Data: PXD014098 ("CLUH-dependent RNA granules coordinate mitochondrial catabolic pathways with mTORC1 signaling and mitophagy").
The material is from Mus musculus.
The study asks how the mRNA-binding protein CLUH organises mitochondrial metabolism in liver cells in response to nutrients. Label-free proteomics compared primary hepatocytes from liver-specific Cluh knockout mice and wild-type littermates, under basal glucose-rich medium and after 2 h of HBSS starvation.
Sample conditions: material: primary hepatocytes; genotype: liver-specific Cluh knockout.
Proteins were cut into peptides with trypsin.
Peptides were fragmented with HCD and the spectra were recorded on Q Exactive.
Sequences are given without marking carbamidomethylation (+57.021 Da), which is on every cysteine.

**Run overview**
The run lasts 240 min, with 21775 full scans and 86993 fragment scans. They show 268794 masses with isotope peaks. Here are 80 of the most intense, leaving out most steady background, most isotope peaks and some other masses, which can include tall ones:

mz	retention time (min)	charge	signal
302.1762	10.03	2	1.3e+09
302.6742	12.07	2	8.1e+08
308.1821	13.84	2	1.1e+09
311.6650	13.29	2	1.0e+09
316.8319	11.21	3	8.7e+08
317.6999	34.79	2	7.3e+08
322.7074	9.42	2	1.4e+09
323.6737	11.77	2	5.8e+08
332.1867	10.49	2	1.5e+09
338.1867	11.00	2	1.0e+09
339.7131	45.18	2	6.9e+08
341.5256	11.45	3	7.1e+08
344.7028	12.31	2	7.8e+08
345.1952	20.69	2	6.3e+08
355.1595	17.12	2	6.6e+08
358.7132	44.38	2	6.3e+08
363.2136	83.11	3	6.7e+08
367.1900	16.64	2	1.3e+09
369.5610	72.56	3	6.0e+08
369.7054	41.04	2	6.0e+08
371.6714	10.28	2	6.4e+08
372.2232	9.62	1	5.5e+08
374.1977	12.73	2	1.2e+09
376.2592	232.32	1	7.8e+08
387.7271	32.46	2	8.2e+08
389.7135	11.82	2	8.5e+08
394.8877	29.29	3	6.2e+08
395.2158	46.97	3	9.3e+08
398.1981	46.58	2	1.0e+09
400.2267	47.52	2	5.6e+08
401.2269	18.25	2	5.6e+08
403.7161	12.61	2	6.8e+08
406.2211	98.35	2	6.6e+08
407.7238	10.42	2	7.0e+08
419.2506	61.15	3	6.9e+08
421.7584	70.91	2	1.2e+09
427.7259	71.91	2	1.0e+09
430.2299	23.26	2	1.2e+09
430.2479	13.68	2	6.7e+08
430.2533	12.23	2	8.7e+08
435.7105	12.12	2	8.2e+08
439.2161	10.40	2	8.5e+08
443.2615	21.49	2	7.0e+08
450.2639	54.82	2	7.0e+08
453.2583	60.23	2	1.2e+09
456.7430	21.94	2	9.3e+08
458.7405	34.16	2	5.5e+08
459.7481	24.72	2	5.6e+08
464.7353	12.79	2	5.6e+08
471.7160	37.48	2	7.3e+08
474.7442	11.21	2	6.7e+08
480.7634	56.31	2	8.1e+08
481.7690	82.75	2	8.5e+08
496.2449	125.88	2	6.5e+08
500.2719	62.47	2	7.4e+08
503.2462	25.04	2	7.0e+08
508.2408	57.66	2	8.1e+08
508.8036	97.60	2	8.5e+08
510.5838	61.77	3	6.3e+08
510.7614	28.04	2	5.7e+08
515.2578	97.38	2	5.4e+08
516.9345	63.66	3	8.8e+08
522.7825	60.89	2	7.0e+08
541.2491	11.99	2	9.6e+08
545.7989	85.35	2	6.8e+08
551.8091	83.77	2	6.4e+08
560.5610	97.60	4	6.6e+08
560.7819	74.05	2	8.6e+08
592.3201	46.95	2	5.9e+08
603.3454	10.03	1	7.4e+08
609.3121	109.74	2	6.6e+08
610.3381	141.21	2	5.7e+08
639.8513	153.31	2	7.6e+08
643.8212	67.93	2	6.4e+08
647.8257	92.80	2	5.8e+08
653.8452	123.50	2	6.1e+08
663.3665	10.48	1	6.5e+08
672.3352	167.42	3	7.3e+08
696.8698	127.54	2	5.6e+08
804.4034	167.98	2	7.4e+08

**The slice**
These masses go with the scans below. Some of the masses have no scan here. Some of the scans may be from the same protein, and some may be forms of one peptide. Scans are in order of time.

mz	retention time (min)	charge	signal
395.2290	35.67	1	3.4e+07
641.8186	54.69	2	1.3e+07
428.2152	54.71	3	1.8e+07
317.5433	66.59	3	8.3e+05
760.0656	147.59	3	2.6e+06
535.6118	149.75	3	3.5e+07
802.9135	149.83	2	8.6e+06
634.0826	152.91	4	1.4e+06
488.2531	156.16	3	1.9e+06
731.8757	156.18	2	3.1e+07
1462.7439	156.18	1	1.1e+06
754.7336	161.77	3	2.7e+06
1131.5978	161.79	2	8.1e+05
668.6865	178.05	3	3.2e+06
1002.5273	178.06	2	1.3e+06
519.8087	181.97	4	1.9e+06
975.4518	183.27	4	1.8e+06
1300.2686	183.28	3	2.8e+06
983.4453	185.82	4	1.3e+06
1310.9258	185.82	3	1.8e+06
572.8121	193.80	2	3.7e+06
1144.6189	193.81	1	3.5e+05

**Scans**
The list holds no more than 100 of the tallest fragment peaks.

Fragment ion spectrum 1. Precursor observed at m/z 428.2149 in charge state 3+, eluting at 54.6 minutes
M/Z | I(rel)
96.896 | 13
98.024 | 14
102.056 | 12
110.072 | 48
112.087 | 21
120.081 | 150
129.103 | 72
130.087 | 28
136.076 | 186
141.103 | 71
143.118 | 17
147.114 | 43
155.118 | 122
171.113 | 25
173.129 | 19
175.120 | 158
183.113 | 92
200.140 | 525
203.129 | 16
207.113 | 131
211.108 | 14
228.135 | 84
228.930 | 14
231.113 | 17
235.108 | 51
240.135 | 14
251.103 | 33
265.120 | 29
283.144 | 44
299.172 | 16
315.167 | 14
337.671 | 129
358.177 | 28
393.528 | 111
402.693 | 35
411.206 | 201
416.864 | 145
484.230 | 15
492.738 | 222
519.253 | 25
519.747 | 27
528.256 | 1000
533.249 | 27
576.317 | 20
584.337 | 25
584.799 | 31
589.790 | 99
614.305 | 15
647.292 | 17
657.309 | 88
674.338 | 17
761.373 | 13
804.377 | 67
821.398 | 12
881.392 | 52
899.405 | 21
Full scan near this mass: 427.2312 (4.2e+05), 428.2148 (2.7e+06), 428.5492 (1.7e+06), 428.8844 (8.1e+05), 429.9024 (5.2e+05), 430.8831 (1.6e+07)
Matched peaks:
112.09,imm. R-NH3
120.08,imm. F
136.08,imm. Y
175.12,y1
200.14,a2
207.11,int AY-CO
211.11,b2-NH3
228.14,b2
235.11,int AY
299.17,b3
337.67,y6++
402.69,y7-NH3++
411.21,y7++
492.74,y8++
519.25,y9-H2O++
519.75,y9-NH3++
528.26,y9++
584.80,y10++
657.31,y6-NH3
674.34,y6
804.38,y7-NH3
821.40,y7
Top candidate: NIAYFGGNRDR, 99%
From: Pyrethroid hydrolase Ces2a (Ces2a, Q8QZR3)

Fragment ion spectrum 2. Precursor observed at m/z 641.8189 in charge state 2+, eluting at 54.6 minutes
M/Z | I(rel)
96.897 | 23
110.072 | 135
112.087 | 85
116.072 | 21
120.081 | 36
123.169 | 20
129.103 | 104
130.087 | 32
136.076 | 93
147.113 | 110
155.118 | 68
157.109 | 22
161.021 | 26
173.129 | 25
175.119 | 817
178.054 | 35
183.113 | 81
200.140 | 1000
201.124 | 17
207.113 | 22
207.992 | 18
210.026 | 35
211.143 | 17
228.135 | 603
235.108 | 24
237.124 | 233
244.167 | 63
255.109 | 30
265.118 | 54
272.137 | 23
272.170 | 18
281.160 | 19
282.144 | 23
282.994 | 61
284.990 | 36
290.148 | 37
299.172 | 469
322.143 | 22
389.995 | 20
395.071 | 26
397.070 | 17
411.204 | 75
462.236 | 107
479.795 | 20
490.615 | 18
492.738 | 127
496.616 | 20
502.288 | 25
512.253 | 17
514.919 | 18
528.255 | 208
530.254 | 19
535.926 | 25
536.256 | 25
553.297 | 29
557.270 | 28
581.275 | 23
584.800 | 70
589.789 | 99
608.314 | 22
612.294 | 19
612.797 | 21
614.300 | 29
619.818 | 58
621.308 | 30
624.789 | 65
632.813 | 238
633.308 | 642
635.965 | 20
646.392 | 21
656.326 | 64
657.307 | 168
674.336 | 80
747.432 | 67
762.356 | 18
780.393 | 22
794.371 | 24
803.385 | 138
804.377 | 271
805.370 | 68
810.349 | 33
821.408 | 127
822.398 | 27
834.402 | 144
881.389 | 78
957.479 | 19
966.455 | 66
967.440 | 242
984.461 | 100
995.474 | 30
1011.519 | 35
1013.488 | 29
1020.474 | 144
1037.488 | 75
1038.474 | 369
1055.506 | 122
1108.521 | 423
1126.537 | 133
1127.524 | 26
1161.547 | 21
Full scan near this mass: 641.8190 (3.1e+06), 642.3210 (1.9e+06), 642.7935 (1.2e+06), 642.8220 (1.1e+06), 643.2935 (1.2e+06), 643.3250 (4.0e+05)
Same neutral mass as scan 1, at another charge and at about the same time. The peaks in common include scan 1's b3, y1, y6, y7, y7++, y8++, y9++ and y10++.
Matched peaks:
112.09,imm. R-NH3
120.08,imm. F
136.08,imm. Y
157.11,y1-H2O
175.12,y1
200.14,a2
207.11,int AY-CO
228.14,b2
235.11,int AY
272.14,y2-H2O
281.16,b3-H2O
282.14,b3-NH3
290.15,y2
299.17,b3
411.20,y7++
462.24,b4
492.74,y8++
528.26,y9++
584.80,y10++
632.81,prec-H2O++
633.31,prec-NH3++
656.33,y6-H2O
657.31,y6-NH3
674.34,y6
804.38,y7-NH3
821.41,y7
966.46,y8-H2O
967.44,y8-NH3
984.46,y8
1037.49,y9-H2O
1038.47,y9-NH3
1055.51,y9
1108.52,b10
Top candidate: NIAYFGGNRDR, 99%
From: Pyrethroid hydrolase Ces2a (Ces2a, Q8QZR3)

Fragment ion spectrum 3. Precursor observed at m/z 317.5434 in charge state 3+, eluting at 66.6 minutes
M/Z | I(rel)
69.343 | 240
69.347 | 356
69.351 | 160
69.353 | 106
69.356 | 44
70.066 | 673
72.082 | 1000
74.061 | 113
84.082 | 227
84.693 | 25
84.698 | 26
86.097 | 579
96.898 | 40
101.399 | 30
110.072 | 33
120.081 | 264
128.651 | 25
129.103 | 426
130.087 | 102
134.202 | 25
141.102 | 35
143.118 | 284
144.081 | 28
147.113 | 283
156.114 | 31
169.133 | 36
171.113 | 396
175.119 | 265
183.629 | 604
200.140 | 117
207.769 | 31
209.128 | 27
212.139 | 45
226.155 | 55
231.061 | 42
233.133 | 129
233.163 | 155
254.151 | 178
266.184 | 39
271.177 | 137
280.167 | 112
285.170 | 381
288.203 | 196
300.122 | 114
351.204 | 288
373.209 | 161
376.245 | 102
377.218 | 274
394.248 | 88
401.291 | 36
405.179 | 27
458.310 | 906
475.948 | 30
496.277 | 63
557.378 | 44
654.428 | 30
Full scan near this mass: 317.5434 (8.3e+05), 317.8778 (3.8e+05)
Matched peaks:
70.07,imm. P
72.08,imm. V
84.08,imm. K-NH3
86.10,imm. L/I
143.12,int GL-CO
171.11,int GL
175.12,y1
200.14,b2
226.16,int KP
254.15,int PVG
271.18,y2-NH3
280.17,b3-NH3
288.20,y2
351.20,int PPVG
376.25,y7++
377.22,b4-NH3
394.25,b4
401.29,y3
458.31,y4
557.38,y5
654.43,y6
Top candidate: AKPPVGLLR, 99%
From: Pyrethroid hydrolase Ces2a (Ces2a, Q8QZR3)

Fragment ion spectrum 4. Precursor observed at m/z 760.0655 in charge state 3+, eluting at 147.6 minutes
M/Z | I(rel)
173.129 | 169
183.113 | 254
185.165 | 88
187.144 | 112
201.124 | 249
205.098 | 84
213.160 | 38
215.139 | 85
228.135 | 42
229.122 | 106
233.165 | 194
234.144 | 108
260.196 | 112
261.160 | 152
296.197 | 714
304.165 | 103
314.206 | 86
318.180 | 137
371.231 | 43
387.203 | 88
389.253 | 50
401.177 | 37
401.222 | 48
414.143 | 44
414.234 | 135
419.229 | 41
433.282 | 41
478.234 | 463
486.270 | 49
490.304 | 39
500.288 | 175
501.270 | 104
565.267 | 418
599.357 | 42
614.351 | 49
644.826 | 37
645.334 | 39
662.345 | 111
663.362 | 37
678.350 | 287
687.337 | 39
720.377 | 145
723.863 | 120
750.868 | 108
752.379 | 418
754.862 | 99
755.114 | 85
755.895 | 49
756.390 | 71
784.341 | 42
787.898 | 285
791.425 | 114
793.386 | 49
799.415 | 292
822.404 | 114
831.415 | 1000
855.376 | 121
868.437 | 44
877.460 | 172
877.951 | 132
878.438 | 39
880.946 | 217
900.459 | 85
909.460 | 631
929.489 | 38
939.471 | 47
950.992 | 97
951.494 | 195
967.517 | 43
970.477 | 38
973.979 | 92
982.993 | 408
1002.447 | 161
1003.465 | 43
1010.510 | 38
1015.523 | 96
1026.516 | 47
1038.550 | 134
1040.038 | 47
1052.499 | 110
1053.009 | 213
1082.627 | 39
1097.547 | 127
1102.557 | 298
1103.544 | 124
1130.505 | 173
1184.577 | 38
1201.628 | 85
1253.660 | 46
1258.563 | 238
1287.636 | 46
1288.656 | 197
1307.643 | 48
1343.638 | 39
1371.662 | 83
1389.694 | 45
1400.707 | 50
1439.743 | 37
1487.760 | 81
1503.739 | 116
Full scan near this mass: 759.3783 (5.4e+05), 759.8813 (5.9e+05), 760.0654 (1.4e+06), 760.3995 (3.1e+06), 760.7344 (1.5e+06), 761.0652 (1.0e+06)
Matched peaks:
173.13,a2
183.11,b2-H2O
187.14,int TI-CO
201.12,b2
205.10,int FG
215.14,int TI
233.17,int IF-CO
234.14,y2
261.16,int IF
296.20,b3-H2O
304.17,int FGV
314.21,b3
318.18,int IFG
414.23,y4-CH4SO
419.23,int TIFG
478.23,y4
500.29,b5-H2O
501.27,y5-CH4SO
565.27,y5
599.36,b6-H2O
614.35,y6-CH4SO
644.83,y12++
678.35,y6
720.38,y15-CH4SO++
723.86,y14++
752.38,y15++
755.90,y16-CH4SO++
756.39,y16-CH4SO++ M+1
787.90,y16++
791.43,y7
799.42,y17-CH4SO++
822.40,y17-H2O++
831.42,y17++
877.46,y19-CH4SO++
880.95,y18++
900.46,y19-H2O++
909.46,y19++
950.99,y20-CH4SO++
951.49,y20-CH4SO++ M+1
973.98,y20-H2O++
982.99,y20++
1015.52,y9
1102.56,y10
1201.63,y11
1288.66,y12
1389.69,y13
1439.74,y15-CH4SO
1487.76,b16
1503.74,y15
Top candidate: VTIFGVSAGGTSVSSHILSPM[Oxidation]SK, 99%
From: Pyrethroid hydrolase Ces2a (Ces2a, Q8QZR3)

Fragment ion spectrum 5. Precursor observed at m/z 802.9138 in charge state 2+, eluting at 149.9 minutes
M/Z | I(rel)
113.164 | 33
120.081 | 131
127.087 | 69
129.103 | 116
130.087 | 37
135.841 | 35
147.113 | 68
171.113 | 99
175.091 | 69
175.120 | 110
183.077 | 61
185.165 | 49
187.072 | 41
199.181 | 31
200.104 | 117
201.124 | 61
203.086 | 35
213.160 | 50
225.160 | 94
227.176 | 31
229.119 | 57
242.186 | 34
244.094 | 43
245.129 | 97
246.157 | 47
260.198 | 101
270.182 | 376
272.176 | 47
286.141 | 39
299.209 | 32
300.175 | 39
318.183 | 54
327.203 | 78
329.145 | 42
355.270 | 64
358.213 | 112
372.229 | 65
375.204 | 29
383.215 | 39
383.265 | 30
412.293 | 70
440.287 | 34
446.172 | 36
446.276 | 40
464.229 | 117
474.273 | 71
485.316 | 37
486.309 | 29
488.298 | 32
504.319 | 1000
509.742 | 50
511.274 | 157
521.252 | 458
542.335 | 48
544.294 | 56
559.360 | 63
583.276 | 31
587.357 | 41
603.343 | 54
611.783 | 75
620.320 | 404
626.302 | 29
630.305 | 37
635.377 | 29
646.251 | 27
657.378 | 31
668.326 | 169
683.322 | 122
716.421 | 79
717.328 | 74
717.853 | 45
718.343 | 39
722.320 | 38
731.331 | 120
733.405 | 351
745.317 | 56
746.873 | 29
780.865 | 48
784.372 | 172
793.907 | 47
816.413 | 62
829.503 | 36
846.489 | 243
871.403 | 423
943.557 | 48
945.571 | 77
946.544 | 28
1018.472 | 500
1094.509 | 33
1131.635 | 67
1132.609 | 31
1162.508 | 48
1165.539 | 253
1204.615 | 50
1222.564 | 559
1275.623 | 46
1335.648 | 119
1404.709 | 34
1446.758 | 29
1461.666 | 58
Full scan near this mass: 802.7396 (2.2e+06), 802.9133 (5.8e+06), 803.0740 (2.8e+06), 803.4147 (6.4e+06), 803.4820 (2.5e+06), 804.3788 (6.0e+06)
Matched peaks:
120.08,imm. F
171.11,b2
175.12,y1
242.19,a3
246.16,y2
270.18,b3
318.18,int LGF
327.20,int GVLG
355.27,a4
383.22,y3
383.27,b4
412.29,a5
440.29,b5
509.74,y9++
511.27,y4
559.36,a6
583.28,y10++
587.36,b6
611.78,y11++
626.30,y5
668.33,y12++
683.32,y6
716.42,b7-H2O
784.37,y7
793.91,prec-H2O++
871.40,y8
1018.47,y9
1165.54,y10
1222.56,y11
1335.65,y12
Top candidate: LGVLGFFSTGDQHAR, 99%
From: Pyrethroid hydrolase Ces2a (Ces2a, Q8QZR3) (or a close relative)
Likely co-fragmented peptide: AMQDAEVSKSDIGEVILVGGMTR, charge 3, m/z 802.74; its peaks: b2 203.09, b4 446.17, y4 464.23, y5 521.25, y6 620.32, b6 646.25, y7 733.41, b7 745.32, y8 846.49, b11 1162.51, y14 1446.76

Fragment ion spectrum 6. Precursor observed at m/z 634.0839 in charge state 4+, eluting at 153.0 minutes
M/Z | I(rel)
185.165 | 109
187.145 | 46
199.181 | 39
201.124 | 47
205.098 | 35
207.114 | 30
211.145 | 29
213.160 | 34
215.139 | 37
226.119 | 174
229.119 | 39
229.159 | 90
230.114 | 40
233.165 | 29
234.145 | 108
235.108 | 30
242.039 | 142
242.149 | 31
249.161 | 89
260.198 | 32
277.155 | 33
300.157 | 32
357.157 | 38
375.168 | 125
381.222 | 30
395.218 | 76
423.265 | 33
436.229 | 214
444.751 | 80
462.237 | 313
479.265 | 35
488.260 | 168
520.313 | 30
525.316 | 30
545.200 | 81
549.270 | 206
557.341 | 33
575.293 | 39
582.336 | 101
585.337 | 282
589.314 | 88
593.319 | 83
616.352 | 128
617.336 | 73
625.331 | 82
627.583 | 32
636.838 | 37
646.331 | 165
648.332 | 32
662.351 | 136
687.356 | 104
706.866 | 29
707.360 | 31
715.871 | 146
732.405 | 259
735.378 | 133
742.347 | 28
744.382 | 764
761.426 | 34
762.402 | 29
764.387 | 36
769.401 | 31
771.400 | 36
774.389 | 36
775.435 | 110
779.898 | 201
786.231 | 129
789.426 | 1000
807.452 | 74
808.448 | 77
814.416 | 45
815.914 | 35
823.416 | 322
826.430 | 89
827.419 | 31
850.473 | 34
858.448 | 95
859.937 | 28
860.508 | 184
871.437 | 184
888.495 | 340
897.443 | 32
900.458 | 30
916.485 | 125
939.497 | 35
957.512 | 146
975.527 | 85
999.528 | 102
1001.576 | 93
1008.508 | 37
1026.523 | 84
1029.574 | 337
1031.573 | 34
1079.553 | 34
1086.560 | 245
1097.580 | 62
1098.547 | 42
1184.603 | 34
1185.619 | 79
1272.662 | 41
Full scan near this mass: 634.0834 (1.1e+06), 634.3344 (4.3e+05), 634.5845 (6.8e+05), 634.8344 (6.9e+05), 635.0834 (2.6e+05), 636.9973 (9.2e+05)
Matched peaks:
187.15,int TI-CO
201.12,int VT
205.10,int FG
215.14,int TI
234.15,y2
395.22,b7++
444.75,b8++
462.24,y4
479.27,b9-H2O++
488.26,b9++
549.27,y5
557.34,a5
585.34,b5
593.32,y11++
636.84,y12++
662.35,y6
687.36,y13++
706.87,y14-H2O++
707.36,y14-NH3++
715.87,y14++
732.41,b6
735.38,y15-H2O++
744.38,y15++
761.43,a7
775.44,y7
779.90,y16++
789.43,b7
814.42,y17-H2O++
823.42,y17++
871.44,b18-NH3++
888.50,b8
957.51,b9-H2O
975.53,b9
999.53,y9
1086.56,y10
1185.62,y11
1272.66,y12
Top candidate: DRVTIFGVSAGGTSVSSHILSPMSK, 99%
From: Pyrethroid hydrolase Ces2a (Ces2a, Q8QZR3)

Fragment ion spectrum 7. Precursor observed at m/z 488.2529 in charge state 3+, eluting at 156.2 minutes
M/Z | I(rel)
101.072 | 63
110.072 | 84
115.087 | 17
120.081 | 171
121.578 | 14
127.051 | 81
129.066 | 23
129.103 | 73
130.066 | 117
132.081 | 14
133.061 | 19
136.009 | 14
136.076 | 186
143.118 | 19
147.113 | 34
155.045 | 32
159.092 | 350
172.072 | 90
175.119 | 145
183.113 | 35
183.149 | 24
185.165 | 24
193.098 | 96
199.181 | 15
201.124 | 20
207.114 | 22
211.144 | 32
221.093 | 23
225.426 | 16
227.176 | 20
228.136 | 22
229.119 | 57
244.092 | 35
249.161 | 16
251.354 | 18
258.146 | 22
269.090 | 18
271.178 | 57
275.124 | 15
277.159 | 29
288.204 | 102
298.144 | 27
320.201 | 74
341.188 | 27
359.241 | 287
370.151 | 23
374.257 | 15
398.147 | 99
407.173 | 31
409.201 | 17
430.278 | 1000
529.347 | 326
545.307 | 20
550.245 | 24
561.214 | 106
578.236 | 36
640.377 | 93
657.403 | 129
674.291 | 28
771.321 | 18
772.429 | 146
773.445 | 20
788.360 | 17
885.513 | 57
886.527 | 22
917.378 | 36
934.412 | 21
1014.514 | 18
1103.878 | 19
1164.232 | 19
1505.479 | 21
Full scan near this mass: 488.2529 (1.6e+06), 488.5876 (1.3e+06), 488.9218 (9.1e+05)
Matched peaks:
101.07,imm. Q
136.08,imm. Y
155.05,b2-NH3
159.09,imm. W
172.07,b2
175.12,y1
193.10,int GY-CO
201.12,int LD-CO
221.09,int GY
228.14,int QV
229.12,int LD
244.09,int DQ
271.18,y2-NH3
288.20,y2
359.24,y3
398.15,b4-NH3
407.17,int WGY
430.28,y4
529.35,y5
550.25,a5
561.21,b5-NH3
578.24,b5
640.38,y6-NH3
657.40,y6
674.29,b6-NH3
772.43,y7
885.51,y8
917.38,b8-NH3
934.41,b8
Top candidate: GNWGYLDQVAALR, 99%
From: Pyrethroid hydrolase Ces2a (Ces2a, Q8QZR3) (or a close relative)

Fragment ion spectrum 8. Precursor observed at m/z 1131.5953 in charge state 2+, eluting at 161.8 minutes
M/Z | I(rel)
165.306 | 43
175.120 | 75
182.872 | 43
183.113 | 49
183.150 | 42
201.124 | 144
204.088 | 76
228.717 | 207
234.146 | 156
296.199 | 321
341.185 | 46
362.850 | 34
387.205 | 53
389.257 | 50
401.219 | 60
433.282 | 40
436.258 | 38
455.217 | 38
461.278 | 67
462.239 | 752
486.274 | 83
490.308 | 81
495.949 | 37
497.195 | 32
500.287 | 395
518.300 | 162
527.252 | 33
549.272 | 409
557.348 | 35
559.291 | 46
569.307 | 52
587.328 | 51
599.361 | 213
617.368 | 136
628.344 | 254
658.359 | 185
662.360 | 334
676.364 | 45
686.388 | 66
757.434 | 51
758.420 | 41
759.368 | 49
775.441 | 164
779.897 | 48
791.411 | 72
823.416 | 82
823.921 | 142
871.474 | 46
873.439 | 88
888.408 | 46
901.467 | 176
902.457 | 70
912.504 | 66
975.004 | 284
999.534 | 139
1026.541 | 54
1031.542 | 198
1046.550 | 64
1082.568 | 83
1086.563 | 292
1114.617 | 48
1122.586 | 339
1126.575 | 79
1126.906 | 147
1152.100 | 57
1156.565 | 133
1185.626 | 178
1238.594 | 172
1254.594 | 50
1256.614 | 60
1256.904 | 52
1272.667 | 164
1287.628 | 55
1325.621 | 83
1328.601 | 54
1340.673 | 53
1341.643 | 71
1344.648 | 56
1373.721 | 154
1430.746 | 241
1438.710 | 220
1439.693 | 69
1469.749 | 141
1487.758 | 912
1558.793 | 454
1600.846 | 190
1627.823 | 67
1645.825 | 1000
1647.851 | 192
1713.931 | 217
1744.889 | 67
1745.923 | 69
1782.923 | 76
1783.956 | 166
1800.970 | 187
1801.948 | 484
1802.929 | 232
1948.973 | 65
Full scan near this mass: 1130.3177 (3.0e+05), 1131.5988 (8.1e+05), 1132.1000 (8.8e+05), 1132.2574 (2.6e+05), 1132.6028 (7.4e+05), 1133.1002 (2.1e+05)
Compared with scan 4, this peptide measures about 16.00 Da lighter. The peaks in common include scan 4's b2, b16 and y2. Shifted by that mass: scan 4's y4 to 462.24, y5 to 549.27, y6 to 662.36, y9 to 999.53, y10 to 1086.56.
Matched peaks:
183.11,b2-H2O
201.12,b2
234.15,y2
296.20,b3-H2O
433.28,a4
461.28,b4
462.24,y4
490.31,a5
500.29,b5-H2O
518.30,b5
549.27,y5
599.36,b6-H2O
617.37,b6
662.36,y6
686.39,b7-H2O
757.43,b8-H2O
758.42,y7-NH3
775.44,b8
779.90,y16++
823.42,y17++
823.92,y17++ M+1
871.47,b10-H2O
901.47,y19++
912.50,y8
975.00,y20++
999.53,y9
1031.54,y21++
1086.56,y10
1122.59,prec-H2O++
1185.63,y11
1272.67,y12
1373.72,y13
1430.75,y14
1469.75,b16-H2O
1487.76,b16
1558.79,y16
1600.85,b17
1627.82,y17-H2O
1645.83,y17
1713.93,b18
1744.89,y18
1782.92,b19-H2O
1800.97,b19
1948.97,y20
Top candidate: VTIFGVSAGGTSVSSHILSPMSK, 99%
From: Pyrethroid hydrolase Ces2a (Ces2a, Q8QZR3)

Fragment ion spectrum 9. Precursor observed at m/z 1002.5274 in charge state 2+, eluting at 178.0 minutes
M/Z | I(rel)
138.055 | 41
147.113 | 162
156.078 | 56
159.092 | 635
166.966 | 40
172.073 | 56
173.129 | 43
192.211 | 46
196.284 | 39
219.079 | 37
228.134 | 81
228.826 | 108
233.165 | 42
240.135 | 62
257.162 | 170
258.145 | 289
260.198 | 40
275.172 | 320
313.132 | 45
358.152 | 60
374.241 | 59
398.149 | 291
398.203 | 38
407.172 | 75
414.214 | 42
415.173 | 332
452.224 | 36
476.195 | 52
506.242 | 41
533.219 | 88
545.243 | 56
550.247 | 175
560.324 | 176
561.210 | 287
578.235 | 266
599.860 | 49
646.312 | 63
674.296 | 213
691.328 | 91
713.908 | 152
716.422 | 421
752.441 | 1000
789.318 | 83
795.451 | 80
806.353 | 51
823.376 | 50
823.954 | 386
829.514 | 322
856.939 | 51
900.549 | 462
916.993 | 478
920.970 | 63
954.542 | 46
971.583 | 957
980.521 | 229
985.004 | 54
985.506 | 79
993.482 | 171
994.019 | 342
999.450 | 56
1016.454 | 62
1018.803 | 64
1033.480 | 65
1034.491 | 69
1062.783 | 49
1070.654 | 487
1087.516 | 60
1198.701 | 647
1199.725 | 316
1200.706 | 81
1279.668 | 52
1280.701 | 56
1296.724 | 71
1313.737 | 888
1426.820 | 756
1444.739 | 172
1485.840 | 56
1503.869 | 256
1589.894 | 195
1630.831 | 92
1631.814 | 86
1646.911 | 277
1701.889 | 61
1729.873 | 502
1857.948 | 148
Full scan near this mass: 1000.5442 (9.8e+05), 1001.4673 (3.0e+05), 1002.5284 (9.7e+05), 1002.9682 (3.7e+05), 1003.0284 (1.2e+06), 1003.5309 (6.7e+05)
Against scan 7, this peptide measures about 541.30 Da heavier. The peaks in common include that scan's b2 and b5. Moved by the same mass: that scan's y1 to 716.42 (y5 here), y2 to 829.51 (y6 here), y3 to 900.55 (y7 here), y4 to 971.58 (y8 here), y5 to 1070.65 (y9 here).
Matched peaks:
147.11,y1
159.09,imm. W
172.07,b2
228.13,int QV
257.16,y2-H2O
258.15,y2-NH3
275.17,y2
358.15,b3
374.24,y3
398.15,b4-NH3
407.17,int WGY
414.21,int WVQ
415.17,b4
550.25,a5
560.32,y4
561.21,b5-NH3
578.24,b5
599.86,y10++
674.30,b6-NH3
691.33,b6
713.91,y12++
716.42,y5
789.32,b7-NH3
795.45,y13++
806.35,b7
823.95,y14++
829.51,y6
856.94,b15-NH3++
900.55,y7
916.99,y15++
920.97,b16-NH3++
954.54,y8-NH3
971.58,y8
994.02,prec-NH3++
1016.45,b9-NH3
1033.48,b9
1034.49,b9 M+1
1070.65,y9
1198.70,y10
1296.72,y11-NH3
1313.74,y11
1426.82,y12
1444.74,b13
1589.89,y13
1630.83,b14
1646.91,y14
1701.89,a15
1729.87,b15
1857.95,b16
Top candidate: GNWGYLDQVAALRWVQK, 99%
From: Pyrethroid hydrolase Ces2a (Ces2a, Q8QZR3)

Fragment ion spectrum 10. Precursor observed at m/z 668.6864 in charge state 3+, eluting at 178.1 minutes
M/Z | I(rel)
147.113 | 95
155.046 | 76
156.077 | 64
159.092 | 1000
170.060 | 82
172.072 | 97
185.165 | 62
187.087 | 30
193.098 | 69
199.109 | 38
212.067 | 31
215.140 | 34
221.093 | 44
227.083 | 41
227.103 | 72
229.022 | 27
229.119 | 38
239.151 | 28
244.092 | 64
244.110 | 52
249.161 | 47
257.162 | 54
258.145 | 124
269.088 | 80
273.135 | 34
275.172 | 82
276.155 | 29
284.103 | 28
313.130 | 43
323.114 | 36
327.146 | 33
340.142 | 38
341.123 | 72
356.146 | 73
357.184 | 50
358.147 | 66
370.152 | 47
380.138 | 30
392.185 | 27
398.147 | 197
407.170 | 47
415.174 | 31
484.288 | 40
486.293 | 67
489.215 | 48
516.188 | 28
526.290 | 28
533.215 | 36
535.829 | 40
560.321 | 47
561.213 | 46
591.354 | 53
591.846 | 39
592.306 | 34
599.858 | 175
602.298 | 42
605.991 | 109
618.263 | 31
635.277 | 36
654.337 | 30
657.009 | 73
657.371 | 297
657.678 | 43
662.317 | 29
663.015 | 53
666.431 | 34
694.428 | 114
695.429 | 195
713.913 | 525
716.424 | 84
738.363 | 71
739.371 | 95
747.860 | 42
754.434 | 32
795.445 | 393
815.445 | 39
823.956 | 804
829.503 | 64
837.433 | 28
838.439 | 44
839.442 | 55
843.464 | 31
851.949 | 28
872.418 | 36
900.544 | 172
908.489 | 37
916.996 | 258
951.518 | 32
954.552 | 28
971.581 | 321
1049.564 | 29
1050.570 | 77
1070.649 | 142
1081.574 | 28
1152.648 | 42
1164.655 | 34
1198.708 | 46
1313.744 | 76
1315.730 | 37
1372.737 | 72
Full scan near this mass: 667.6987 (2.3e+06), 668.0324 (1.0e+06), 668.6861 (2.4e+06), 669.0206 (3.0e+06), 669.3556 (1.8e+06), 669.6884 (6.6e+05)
The same neutral mass as scan 9, in a different charge state and at about the same time. The peaks in common include that scan's y9, y10, y10++, y11, y12++, y13++, y14++ and y15++.
Matched peaks:
147.11,y1
155.05,b2-NH3
159.09,imm. W
172.07,b2
193.10,int GY-CO
221.09,int GY
229.12,int LD
244.09,int DQ
244.11,int WG
257.16,y2-H2O
258.15,y2-NH3
275.17,y2
340.14,b3-H2O
341.12,b3-NH3
392.19,int YLD
398.15,b4-NH3
407.17,int WGY
415.17,b4
486.29,y8++
535.83,y9++
560.32,y4
561.21,b5-NH3
599.86,y10++
657.37,y11++
663.02,prec-NH3+++
713.91,y12++
716.42,y5
795.45,y13++
815.45,y14-NH3++
823.96,y14++
829.50,y6
900.54,y7
908.49,y15-NH3++
917.00,y15++
954.55,y8-NH3
971.58,y8
1070.65,y9
1198.71,y10
1313.74,y11
Top candidate: GNWGYLDQVAALRWVQK, 99%
From: Pyrethroid hydrolase Ces2a (Ces2a, Q8QZR3)

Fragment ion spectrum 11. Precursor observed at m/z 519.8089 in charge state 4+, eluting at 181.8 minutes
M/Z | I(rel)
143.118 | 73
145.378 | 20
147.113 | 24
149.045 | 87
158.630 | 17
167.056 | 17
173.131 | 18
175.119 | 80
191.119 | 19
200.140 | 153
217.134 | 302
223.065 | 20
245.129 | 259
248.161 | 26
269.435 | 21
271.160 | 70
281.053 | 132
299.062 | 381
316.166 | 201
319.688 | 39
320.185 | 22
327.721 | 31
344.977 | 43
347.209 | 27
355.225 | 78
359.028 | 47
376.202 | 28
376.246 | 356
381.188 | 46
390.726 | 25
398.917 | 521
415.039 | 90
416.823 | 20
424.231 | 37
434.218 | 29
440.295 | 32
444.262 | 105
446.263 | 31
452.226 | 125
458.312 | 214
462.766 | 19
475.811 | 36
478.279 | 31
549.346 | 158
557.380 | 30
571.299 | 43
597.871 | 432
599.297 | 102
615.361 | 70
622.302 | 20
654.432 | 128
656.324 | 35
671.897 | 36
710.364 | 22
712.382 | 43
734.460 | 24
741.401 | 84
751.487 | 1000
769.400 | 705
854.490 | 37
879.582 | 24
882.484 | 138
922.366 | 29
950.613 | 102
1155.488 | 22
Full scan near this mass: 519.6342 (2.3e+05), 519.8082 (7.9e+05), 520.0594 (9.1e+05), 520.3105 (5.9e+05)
Against scan 3, the neutral mass is about 1125.60 Da heavier. Recurring here: that scan's y1, y4, y5, y6 and y7++.
Matched peaks:
175.12,y1
200.14,int AK
217.13,int PF-CO
245.13,int PF
316.17,int PFA
327.72,y6++
347.21,int FAK
376.20,b8-H2O++
376.25,y7++
381.19,b4
398.92,y11+++
424.23,a5
434.22,b5-H2O
440.30,y8++
444.26,int PFAK
452.23,b5
458.31,y4
475.81,y9++
549.35,y10++
557.38,y5
571.30,a6
597.87,y11++
599.30,b6
654.43,y6
712.38,b7
734.46,y7-NH3
741.40,a8
751.49,y7
769.40,b8
854.49,a9
879.58,y8
882.48,b9
950.61,y9
Top candidate: SGVHAFLGIPFAKPPVGLLR, 99%
From: Pyrethroid hydrolase Ces2a (Ces2a, Q8QZR3)

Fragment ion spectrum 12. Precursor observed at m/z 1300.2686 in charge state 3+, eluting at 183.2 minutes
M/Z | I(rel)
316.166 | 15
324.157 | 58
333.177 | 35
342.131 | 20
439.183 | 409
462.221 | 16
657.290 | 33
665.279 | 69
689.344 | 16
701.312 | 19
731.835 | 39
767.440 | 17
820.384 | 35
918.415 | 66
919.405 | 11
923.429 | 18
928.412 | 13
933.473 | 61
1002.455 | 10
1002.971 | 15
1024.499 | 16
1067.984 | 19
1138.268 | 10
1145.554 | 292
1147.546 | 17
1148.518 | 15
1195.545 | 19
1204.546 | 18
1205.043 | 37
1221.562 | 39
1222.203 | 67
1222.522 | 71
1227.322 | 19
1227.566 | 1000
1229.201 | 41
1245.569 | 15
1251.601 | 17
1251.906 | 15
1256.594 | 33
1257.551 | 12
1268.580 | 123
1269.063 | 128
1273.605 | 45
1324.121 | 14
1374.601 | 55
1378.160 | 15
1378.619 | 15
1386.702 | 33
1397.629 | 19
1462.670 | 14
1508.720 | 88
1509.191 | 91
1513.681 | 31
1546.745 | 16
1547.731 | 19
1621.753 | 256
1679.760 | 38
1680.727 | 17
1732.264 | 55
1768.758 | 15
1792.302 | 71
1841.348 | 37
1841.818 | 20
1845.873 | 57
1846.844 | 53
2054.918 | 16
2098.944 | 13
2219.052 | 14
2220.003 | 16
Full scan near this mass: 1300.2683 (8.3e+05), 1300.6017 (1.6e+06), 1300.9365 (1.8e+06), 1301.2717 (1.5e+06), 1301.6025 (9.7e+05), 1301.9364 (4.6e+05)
Matched peaks:
316.17,b3
324.16,int PPE
333.18,y3
342.13,int PED
439.18,int PPED
462.22,y4
657.29,b6
665.28,int PPEDPE
689.34,y6
701.31,int PAMCLQ
820.38,y7
923.43,y16++
933.47,y8
1145.55,y10
1148.52,b10-H2O
1227.57,y33+++
1245.57,y22++
1256.59,y11-NH3
1273.61,y11
1386.70,y12
1508.72,y27++
1546.75,y13
1547.73,b14-H2O
1621.75,y29++
1792.30,y32++
1841.35,b33++
1845.87,y16
2219.05,y20
Top candidate: FAPPEDPEPWSGVRDGTSQPAMCLQPDIMNLEDAK, 90%
From: Pyrethroid hydrolase Ces2a (Ces2a, Q8QZR3)

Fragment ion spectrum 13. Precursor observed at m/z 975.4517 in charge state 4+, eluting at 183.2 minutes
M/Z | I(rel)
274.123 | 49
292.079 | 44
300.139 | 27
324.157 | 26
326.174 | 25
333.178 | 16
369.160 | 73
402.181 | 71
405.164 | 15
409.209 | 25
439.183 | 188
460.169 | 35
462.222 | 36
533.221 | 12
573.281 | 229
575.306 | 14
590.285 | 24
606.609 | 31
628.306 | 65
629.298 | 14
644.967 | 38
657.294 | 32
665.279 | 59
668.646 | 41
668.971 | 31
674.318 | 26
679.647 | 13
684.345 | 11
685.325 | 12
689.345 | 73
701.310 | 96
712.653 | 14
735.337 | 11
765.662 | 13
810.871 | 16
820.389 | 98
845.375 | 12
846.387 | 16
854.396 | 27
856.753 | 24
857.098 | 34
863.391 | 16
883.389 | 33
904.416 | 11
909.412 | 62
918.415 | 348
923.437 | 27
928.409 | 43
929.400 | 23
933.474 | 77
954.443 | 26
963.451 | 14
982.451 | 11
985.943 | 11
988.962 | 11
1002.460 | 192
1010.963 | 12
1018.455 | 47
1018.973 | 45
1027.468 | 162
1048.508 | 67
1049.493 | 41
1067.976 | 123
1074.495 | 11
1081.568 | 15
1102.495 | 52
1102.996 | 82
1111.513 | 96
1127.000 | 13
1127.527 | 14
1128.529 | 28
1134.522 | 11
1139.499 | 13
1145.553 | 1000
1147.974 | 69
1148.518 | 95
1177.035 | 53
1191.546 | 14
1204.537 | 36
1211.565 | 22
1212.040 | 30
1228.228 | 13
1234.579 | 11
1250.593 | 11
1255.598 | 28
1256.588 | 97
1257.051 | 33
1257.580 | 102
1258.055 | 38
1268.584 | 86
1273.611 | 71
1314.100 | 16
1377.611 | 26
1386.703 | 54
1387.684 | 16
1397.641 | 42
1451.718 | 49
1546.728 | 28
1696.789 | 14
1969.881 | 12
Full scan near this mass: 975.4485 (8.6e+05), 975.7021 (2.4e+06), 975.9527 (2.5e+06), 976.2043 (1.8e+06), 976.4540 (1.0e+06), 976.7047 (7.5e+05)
Same neutral mass as scan 12, in a different charge state and at about the same time. Recurring here: that scan's y6, y7, y8, y10, y11, y12, y13 and y16++.
Matched peaks:
274.12,int CL
292.08,int MC
300.14,int PAM
324.16,int PPE
326.17,int PDI
333.18,y3
402.18,y7-NH3++
405.16,int MCL
439.18,int PPED
460.17,int PAMC
462.22,y4
533.22,int MCLQ
573.28,y10++
575.31,y5
628.31,y11-H2O++
629.30,a6
657.29,b6
665.28,int PPEDPE
684.35,int PDIMNL
689.35,y6
701.31,int PAMCLQ
820.39,y7
883.39,b8
923.44,y16++
933.47,y8
954.44,b18-H2O++
963.45,b18++
1018.46,b19-H2O++
1027.47,b19++
1048.51,y9
1103.00,b21-NH3++
1111.51,b21++
1128.53,y10-NH3
1145.55,y10
1148.52,b10-H2O
1177.04,b22++
1255.60,y11-H2O
1256.59,y11-NH3
1257.05,b23++
1273.61,y11
1377.61,b25++
1386.70,y12
1546.73,y13
Top candidate: FAPPEDPEPWSGVRDGTSQPAMCLQPDIMNLEDAK, 90%
From: Pyrethroid hydrolase Ces2a (Ces2a, Q8QZR3)

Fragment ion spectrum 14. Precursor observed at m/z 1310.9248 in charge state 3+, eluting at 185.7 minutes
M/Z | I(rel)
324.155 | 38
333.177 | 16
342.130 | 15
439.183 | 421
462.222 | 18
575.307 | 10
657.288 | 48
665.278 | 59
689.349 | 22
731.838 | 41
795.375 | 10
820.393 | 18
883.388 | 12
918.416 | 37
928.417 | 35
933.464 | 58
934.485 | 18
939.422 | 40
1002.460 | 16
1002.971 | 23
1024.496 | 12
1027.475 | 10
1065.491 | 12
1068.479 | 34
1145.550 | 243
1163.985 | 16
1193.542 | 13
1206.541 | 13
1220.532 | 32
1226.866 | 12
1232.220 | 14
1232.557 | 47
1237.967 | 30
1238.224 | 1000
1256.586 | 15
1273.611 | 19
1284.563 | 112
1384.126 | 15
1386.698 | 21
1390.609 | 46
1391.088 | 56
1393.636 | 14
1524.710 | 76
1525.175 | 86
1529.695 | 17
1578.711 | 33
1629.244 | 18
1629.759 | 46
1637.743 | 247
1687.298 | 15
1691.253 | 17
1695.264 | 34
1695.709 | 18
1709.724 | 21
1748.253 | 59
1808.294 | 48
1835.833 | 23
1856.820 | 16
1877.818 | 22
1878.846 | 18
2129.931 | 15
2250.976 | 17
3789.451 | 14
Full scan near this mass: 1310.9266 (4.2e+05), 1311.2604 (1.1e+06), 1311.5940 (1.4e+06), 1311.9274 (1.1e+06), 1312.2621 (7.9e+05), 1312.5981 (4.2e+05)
Compared with scan 12, the neutral mass is about 31.97 Da heavier. Recurring here: that scan's y3, y4, y6, y7, y8, y10, y11 and y12. Shifted by that mass, divided by the ion's charge: scan 12's y16 to 1877.82, y16++ to 939.42, y20 to 2250.98, y27++ to 1524.71, y29++ to 1637.74.
Matched peaks:
324.16,int PPE
333.18,y3
342.13,int PED
439.18,int PPED
462.22,y4
575.31,y5
657.29,b6
665.28,int PPEDPE
689.35,y6
820.39,y7
883.39,b8
933.46,y8
939.42,y16++
1027.48,b19++
1145.55,y10
1238.22,y33+++
1256.59,y11-NH3
1273.61,y11
1386.70,y12
1393.64,b25++
1524.71,y27++
1529.70,y13-NH3
1629.24,y29-NH3++
1629.76,y14-CH4SO
1637.74,y29++
1695.26,y30++
1808.29,y32++
1856.82,y33++
1877.82,y16
2250.98,y20
Top candidate: FAPPEDPEPWSGVRDGTSQP[Oxidation]AM[Oxidation]CLQPDIMNLEDAK, 85%
From: Pyrethroid hydrolase Ces2a (Ces2a, Q8QZR3)

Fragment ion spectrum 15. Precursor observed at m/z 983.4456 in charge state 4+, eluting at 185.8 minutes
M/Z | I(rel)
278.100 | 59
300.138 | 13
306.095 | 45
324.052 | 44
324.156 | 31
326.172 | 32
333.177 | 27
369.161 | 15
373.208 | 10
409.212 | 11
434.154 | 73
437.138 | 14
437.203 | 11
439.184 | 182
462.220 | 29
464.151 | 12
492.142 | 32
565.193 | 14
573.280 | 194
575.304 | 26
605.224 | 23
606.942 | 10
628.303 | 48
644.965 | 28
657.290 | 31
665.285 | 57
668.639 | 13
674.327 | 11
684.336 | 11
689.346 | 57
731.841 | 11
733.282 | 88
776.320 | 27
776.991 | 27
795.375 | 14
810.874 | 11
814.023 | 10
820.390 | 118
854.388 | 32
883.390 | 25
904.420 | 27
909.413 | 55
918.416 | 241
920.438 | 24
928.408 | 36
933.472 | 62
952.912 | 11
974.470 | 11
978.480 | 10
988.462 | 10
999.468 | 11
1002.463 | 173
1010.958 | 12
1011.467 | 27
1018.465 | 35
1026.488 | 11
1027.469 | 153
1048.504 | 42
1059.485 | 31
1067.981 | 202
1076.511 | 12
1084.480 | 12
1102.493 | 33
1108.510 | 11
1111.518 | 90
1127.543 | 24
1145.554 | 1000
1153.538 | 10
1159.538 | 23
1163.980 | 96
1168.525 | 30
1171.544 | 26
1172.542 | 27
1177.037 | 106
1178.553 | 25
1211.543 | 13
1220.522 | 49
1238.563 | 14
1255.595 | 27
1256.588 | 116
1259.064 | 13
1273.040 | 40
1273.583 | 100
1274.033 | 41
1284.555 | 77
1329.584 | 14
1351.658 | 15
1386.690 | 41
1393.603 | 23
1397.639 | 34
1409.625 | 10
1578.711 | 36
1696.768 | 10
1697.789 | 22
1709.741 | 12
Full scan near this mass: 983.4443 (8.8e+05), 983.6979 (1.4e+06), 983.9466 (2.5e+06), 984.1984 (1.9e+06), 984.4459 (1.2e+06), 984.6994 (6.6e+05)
Same neutral mass as scan 14, in a different charge state and at about the same time. A modification may sit on another residue here, which would move the fragments between the two sites. The peaks in common include scan 14's y3, y4, y5, y6, y7, y8, y10 and y12.
Matched peaks:
324.16,int PPE
326.17,int PDI
333.18,y3
439.18,int PPED
462.22,y4
573.28,y10++
575.30,y5
628.30,y11-H2O++
657.29,b6
684.34,int PDIMNL
689.35,y6
820.39,y7
883.39,b8
933.47,y8
1048.50,y9
1127.54,y10-H2O
1145.55,y10
1255.60,y11-H2O
1256.59,y11-NH3
1273.04,b23++
1329.58,b24++
1386.69,y12
1393.60,b25++
1696.77,b15
Top candidate: FAPPEDPEPW[Oxidation]SGVRDGTSQPAM[Oxidation]CLQPDIMNLEDAK, 50%; alternatively FAPPEDPEPWSGVRDGTSQP[Oxidation]AM[Oxidation]CLQPDIMNLEDAK, 30%; alternatively FAPPEDPEP[Oxidation]WSGVRDGTSQPAM[Oxidation]CLQPDIMNLEDAK, 5%
Localization is not certain.
From: Pyrethroid hydrolase Ces2a (Ces2a, Q8QZR3)

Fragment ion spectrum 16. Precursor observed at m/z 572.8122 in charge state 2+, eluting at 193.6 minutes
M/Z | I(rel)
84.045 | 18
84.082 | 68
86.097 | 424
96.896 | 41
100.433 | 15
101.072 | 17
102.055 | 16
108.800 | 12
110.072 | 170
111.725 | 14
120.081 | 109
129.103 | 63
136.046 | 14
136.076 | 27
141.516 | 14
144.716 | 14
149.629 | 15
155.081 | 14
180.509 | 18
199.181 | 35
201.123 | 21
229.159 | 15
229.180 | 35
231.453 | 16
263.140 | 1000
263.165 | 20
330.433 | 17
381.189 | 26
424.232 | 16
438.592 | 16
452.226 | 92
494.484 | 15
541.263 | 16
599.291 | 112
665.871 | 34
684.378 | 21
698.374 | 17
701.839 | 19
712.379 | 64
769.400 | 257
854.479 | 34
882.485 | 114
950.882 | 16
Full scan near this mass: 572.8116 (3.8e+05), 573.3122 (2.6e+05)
Compared with scan 11, the neutral mass is about 931.60 Da lighter. Recurring here: that scan's b4, b5, b6, b7, b8 and b9.
Matched peaks:
86.10,imm. L/I
110.07,imm. H
120.08,imm. F
263.14,y2
381.19,b4
424.23,a5
452.23,b5
599.29,b6
712.38,b7
769.40,b8
882.49,b9
Top candidate: SGVHAFLGIPF, 99%
From: Pyrethroid hydrolase Ces2a (Ces2a, Q8QZR3)

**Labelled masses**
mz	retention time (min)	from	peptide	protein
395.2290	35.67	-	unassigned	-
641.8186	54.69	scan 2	NIAYFGGNRDR	Ces2a
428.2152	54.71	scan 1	NIAYFGGNRDR	Ces2a
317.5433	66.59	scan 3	AKPPVGLLR	Ces2a
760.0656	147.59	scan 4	VTIFGVSAGGTSVSSHILSPM[Oxidation]SK	Ces2a
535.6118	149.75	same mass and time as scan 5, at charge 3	LGVLGFFSTGDQHAR	Ces2a (or a close relative)
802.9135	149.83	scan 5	LGVLGFFSTGDQHAR	Ces2a (or a close relative)
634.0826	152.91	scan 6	DRVTIFGVSAGGTSVSSHILSPMSK	Ces2a
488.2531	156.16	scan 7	GNWGYLDQVAALR	Ces2a (or a close relative)
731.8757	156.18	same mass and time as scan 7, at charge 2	GNWGYLDQVAALR	Ces2a (or a close relative)
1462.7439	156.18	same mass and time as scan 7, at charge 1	GNWGYLDQVAALR	Ces2a (or a close relative)
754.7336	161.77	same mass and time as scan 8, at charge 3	VTIFGVSAGGTSVSSHILSPMSK	Ces2a
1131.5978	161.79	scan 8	VTIFGVSAGGTSVSSHILSPMSK	Ces2a
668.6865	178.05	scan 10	GNWGYLDQVAALRWVQK	Ces2a
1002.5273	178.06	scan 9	GNWGYLDQVAALRWVQK	Ces2a
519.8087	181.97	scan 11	SGVHAFLGIPFAKPPVGLLR	Ces2a
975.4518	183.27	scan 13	FAPPEDPEPWSGVRDGTSQPAMCLQPDIMNLEDAK	Ces2a
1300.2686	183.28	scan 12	FAPPEDPEPWSGVRDGTSQPAMCLQPDIMNLEDAK	Ces2a
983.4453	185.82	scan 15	FAPPEDPEPW[Oxidation]SGVRDGTSQPAM[Oxidation]CLQPDIMNLEDAK (site uncertain)	Ces2a
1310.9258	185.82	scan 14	FAPPEDPEPWSGVRDGTSQP[Oxidation]AM[Oxidation]CLQPDIMNLEDAK	Ces2a
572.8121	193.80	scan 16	SGVHAFLGIPF	Ces2a
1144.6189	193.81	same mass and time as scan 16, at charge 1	SGVHAFLGIPF	Ces2a

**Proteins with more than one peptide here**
- Scans 1, 2, 3, 4, 5, 6, 7, 8, 9, 10, 11, 12, 13, 14, 15 and 16: 10 peptides of Pyrethroid hydrolase Ces2a (Ces2a, Q8QZR3). These scans cover residues 53-107 and 178-243 of its 558 residues. 2 of the peptides could also come from a close relative.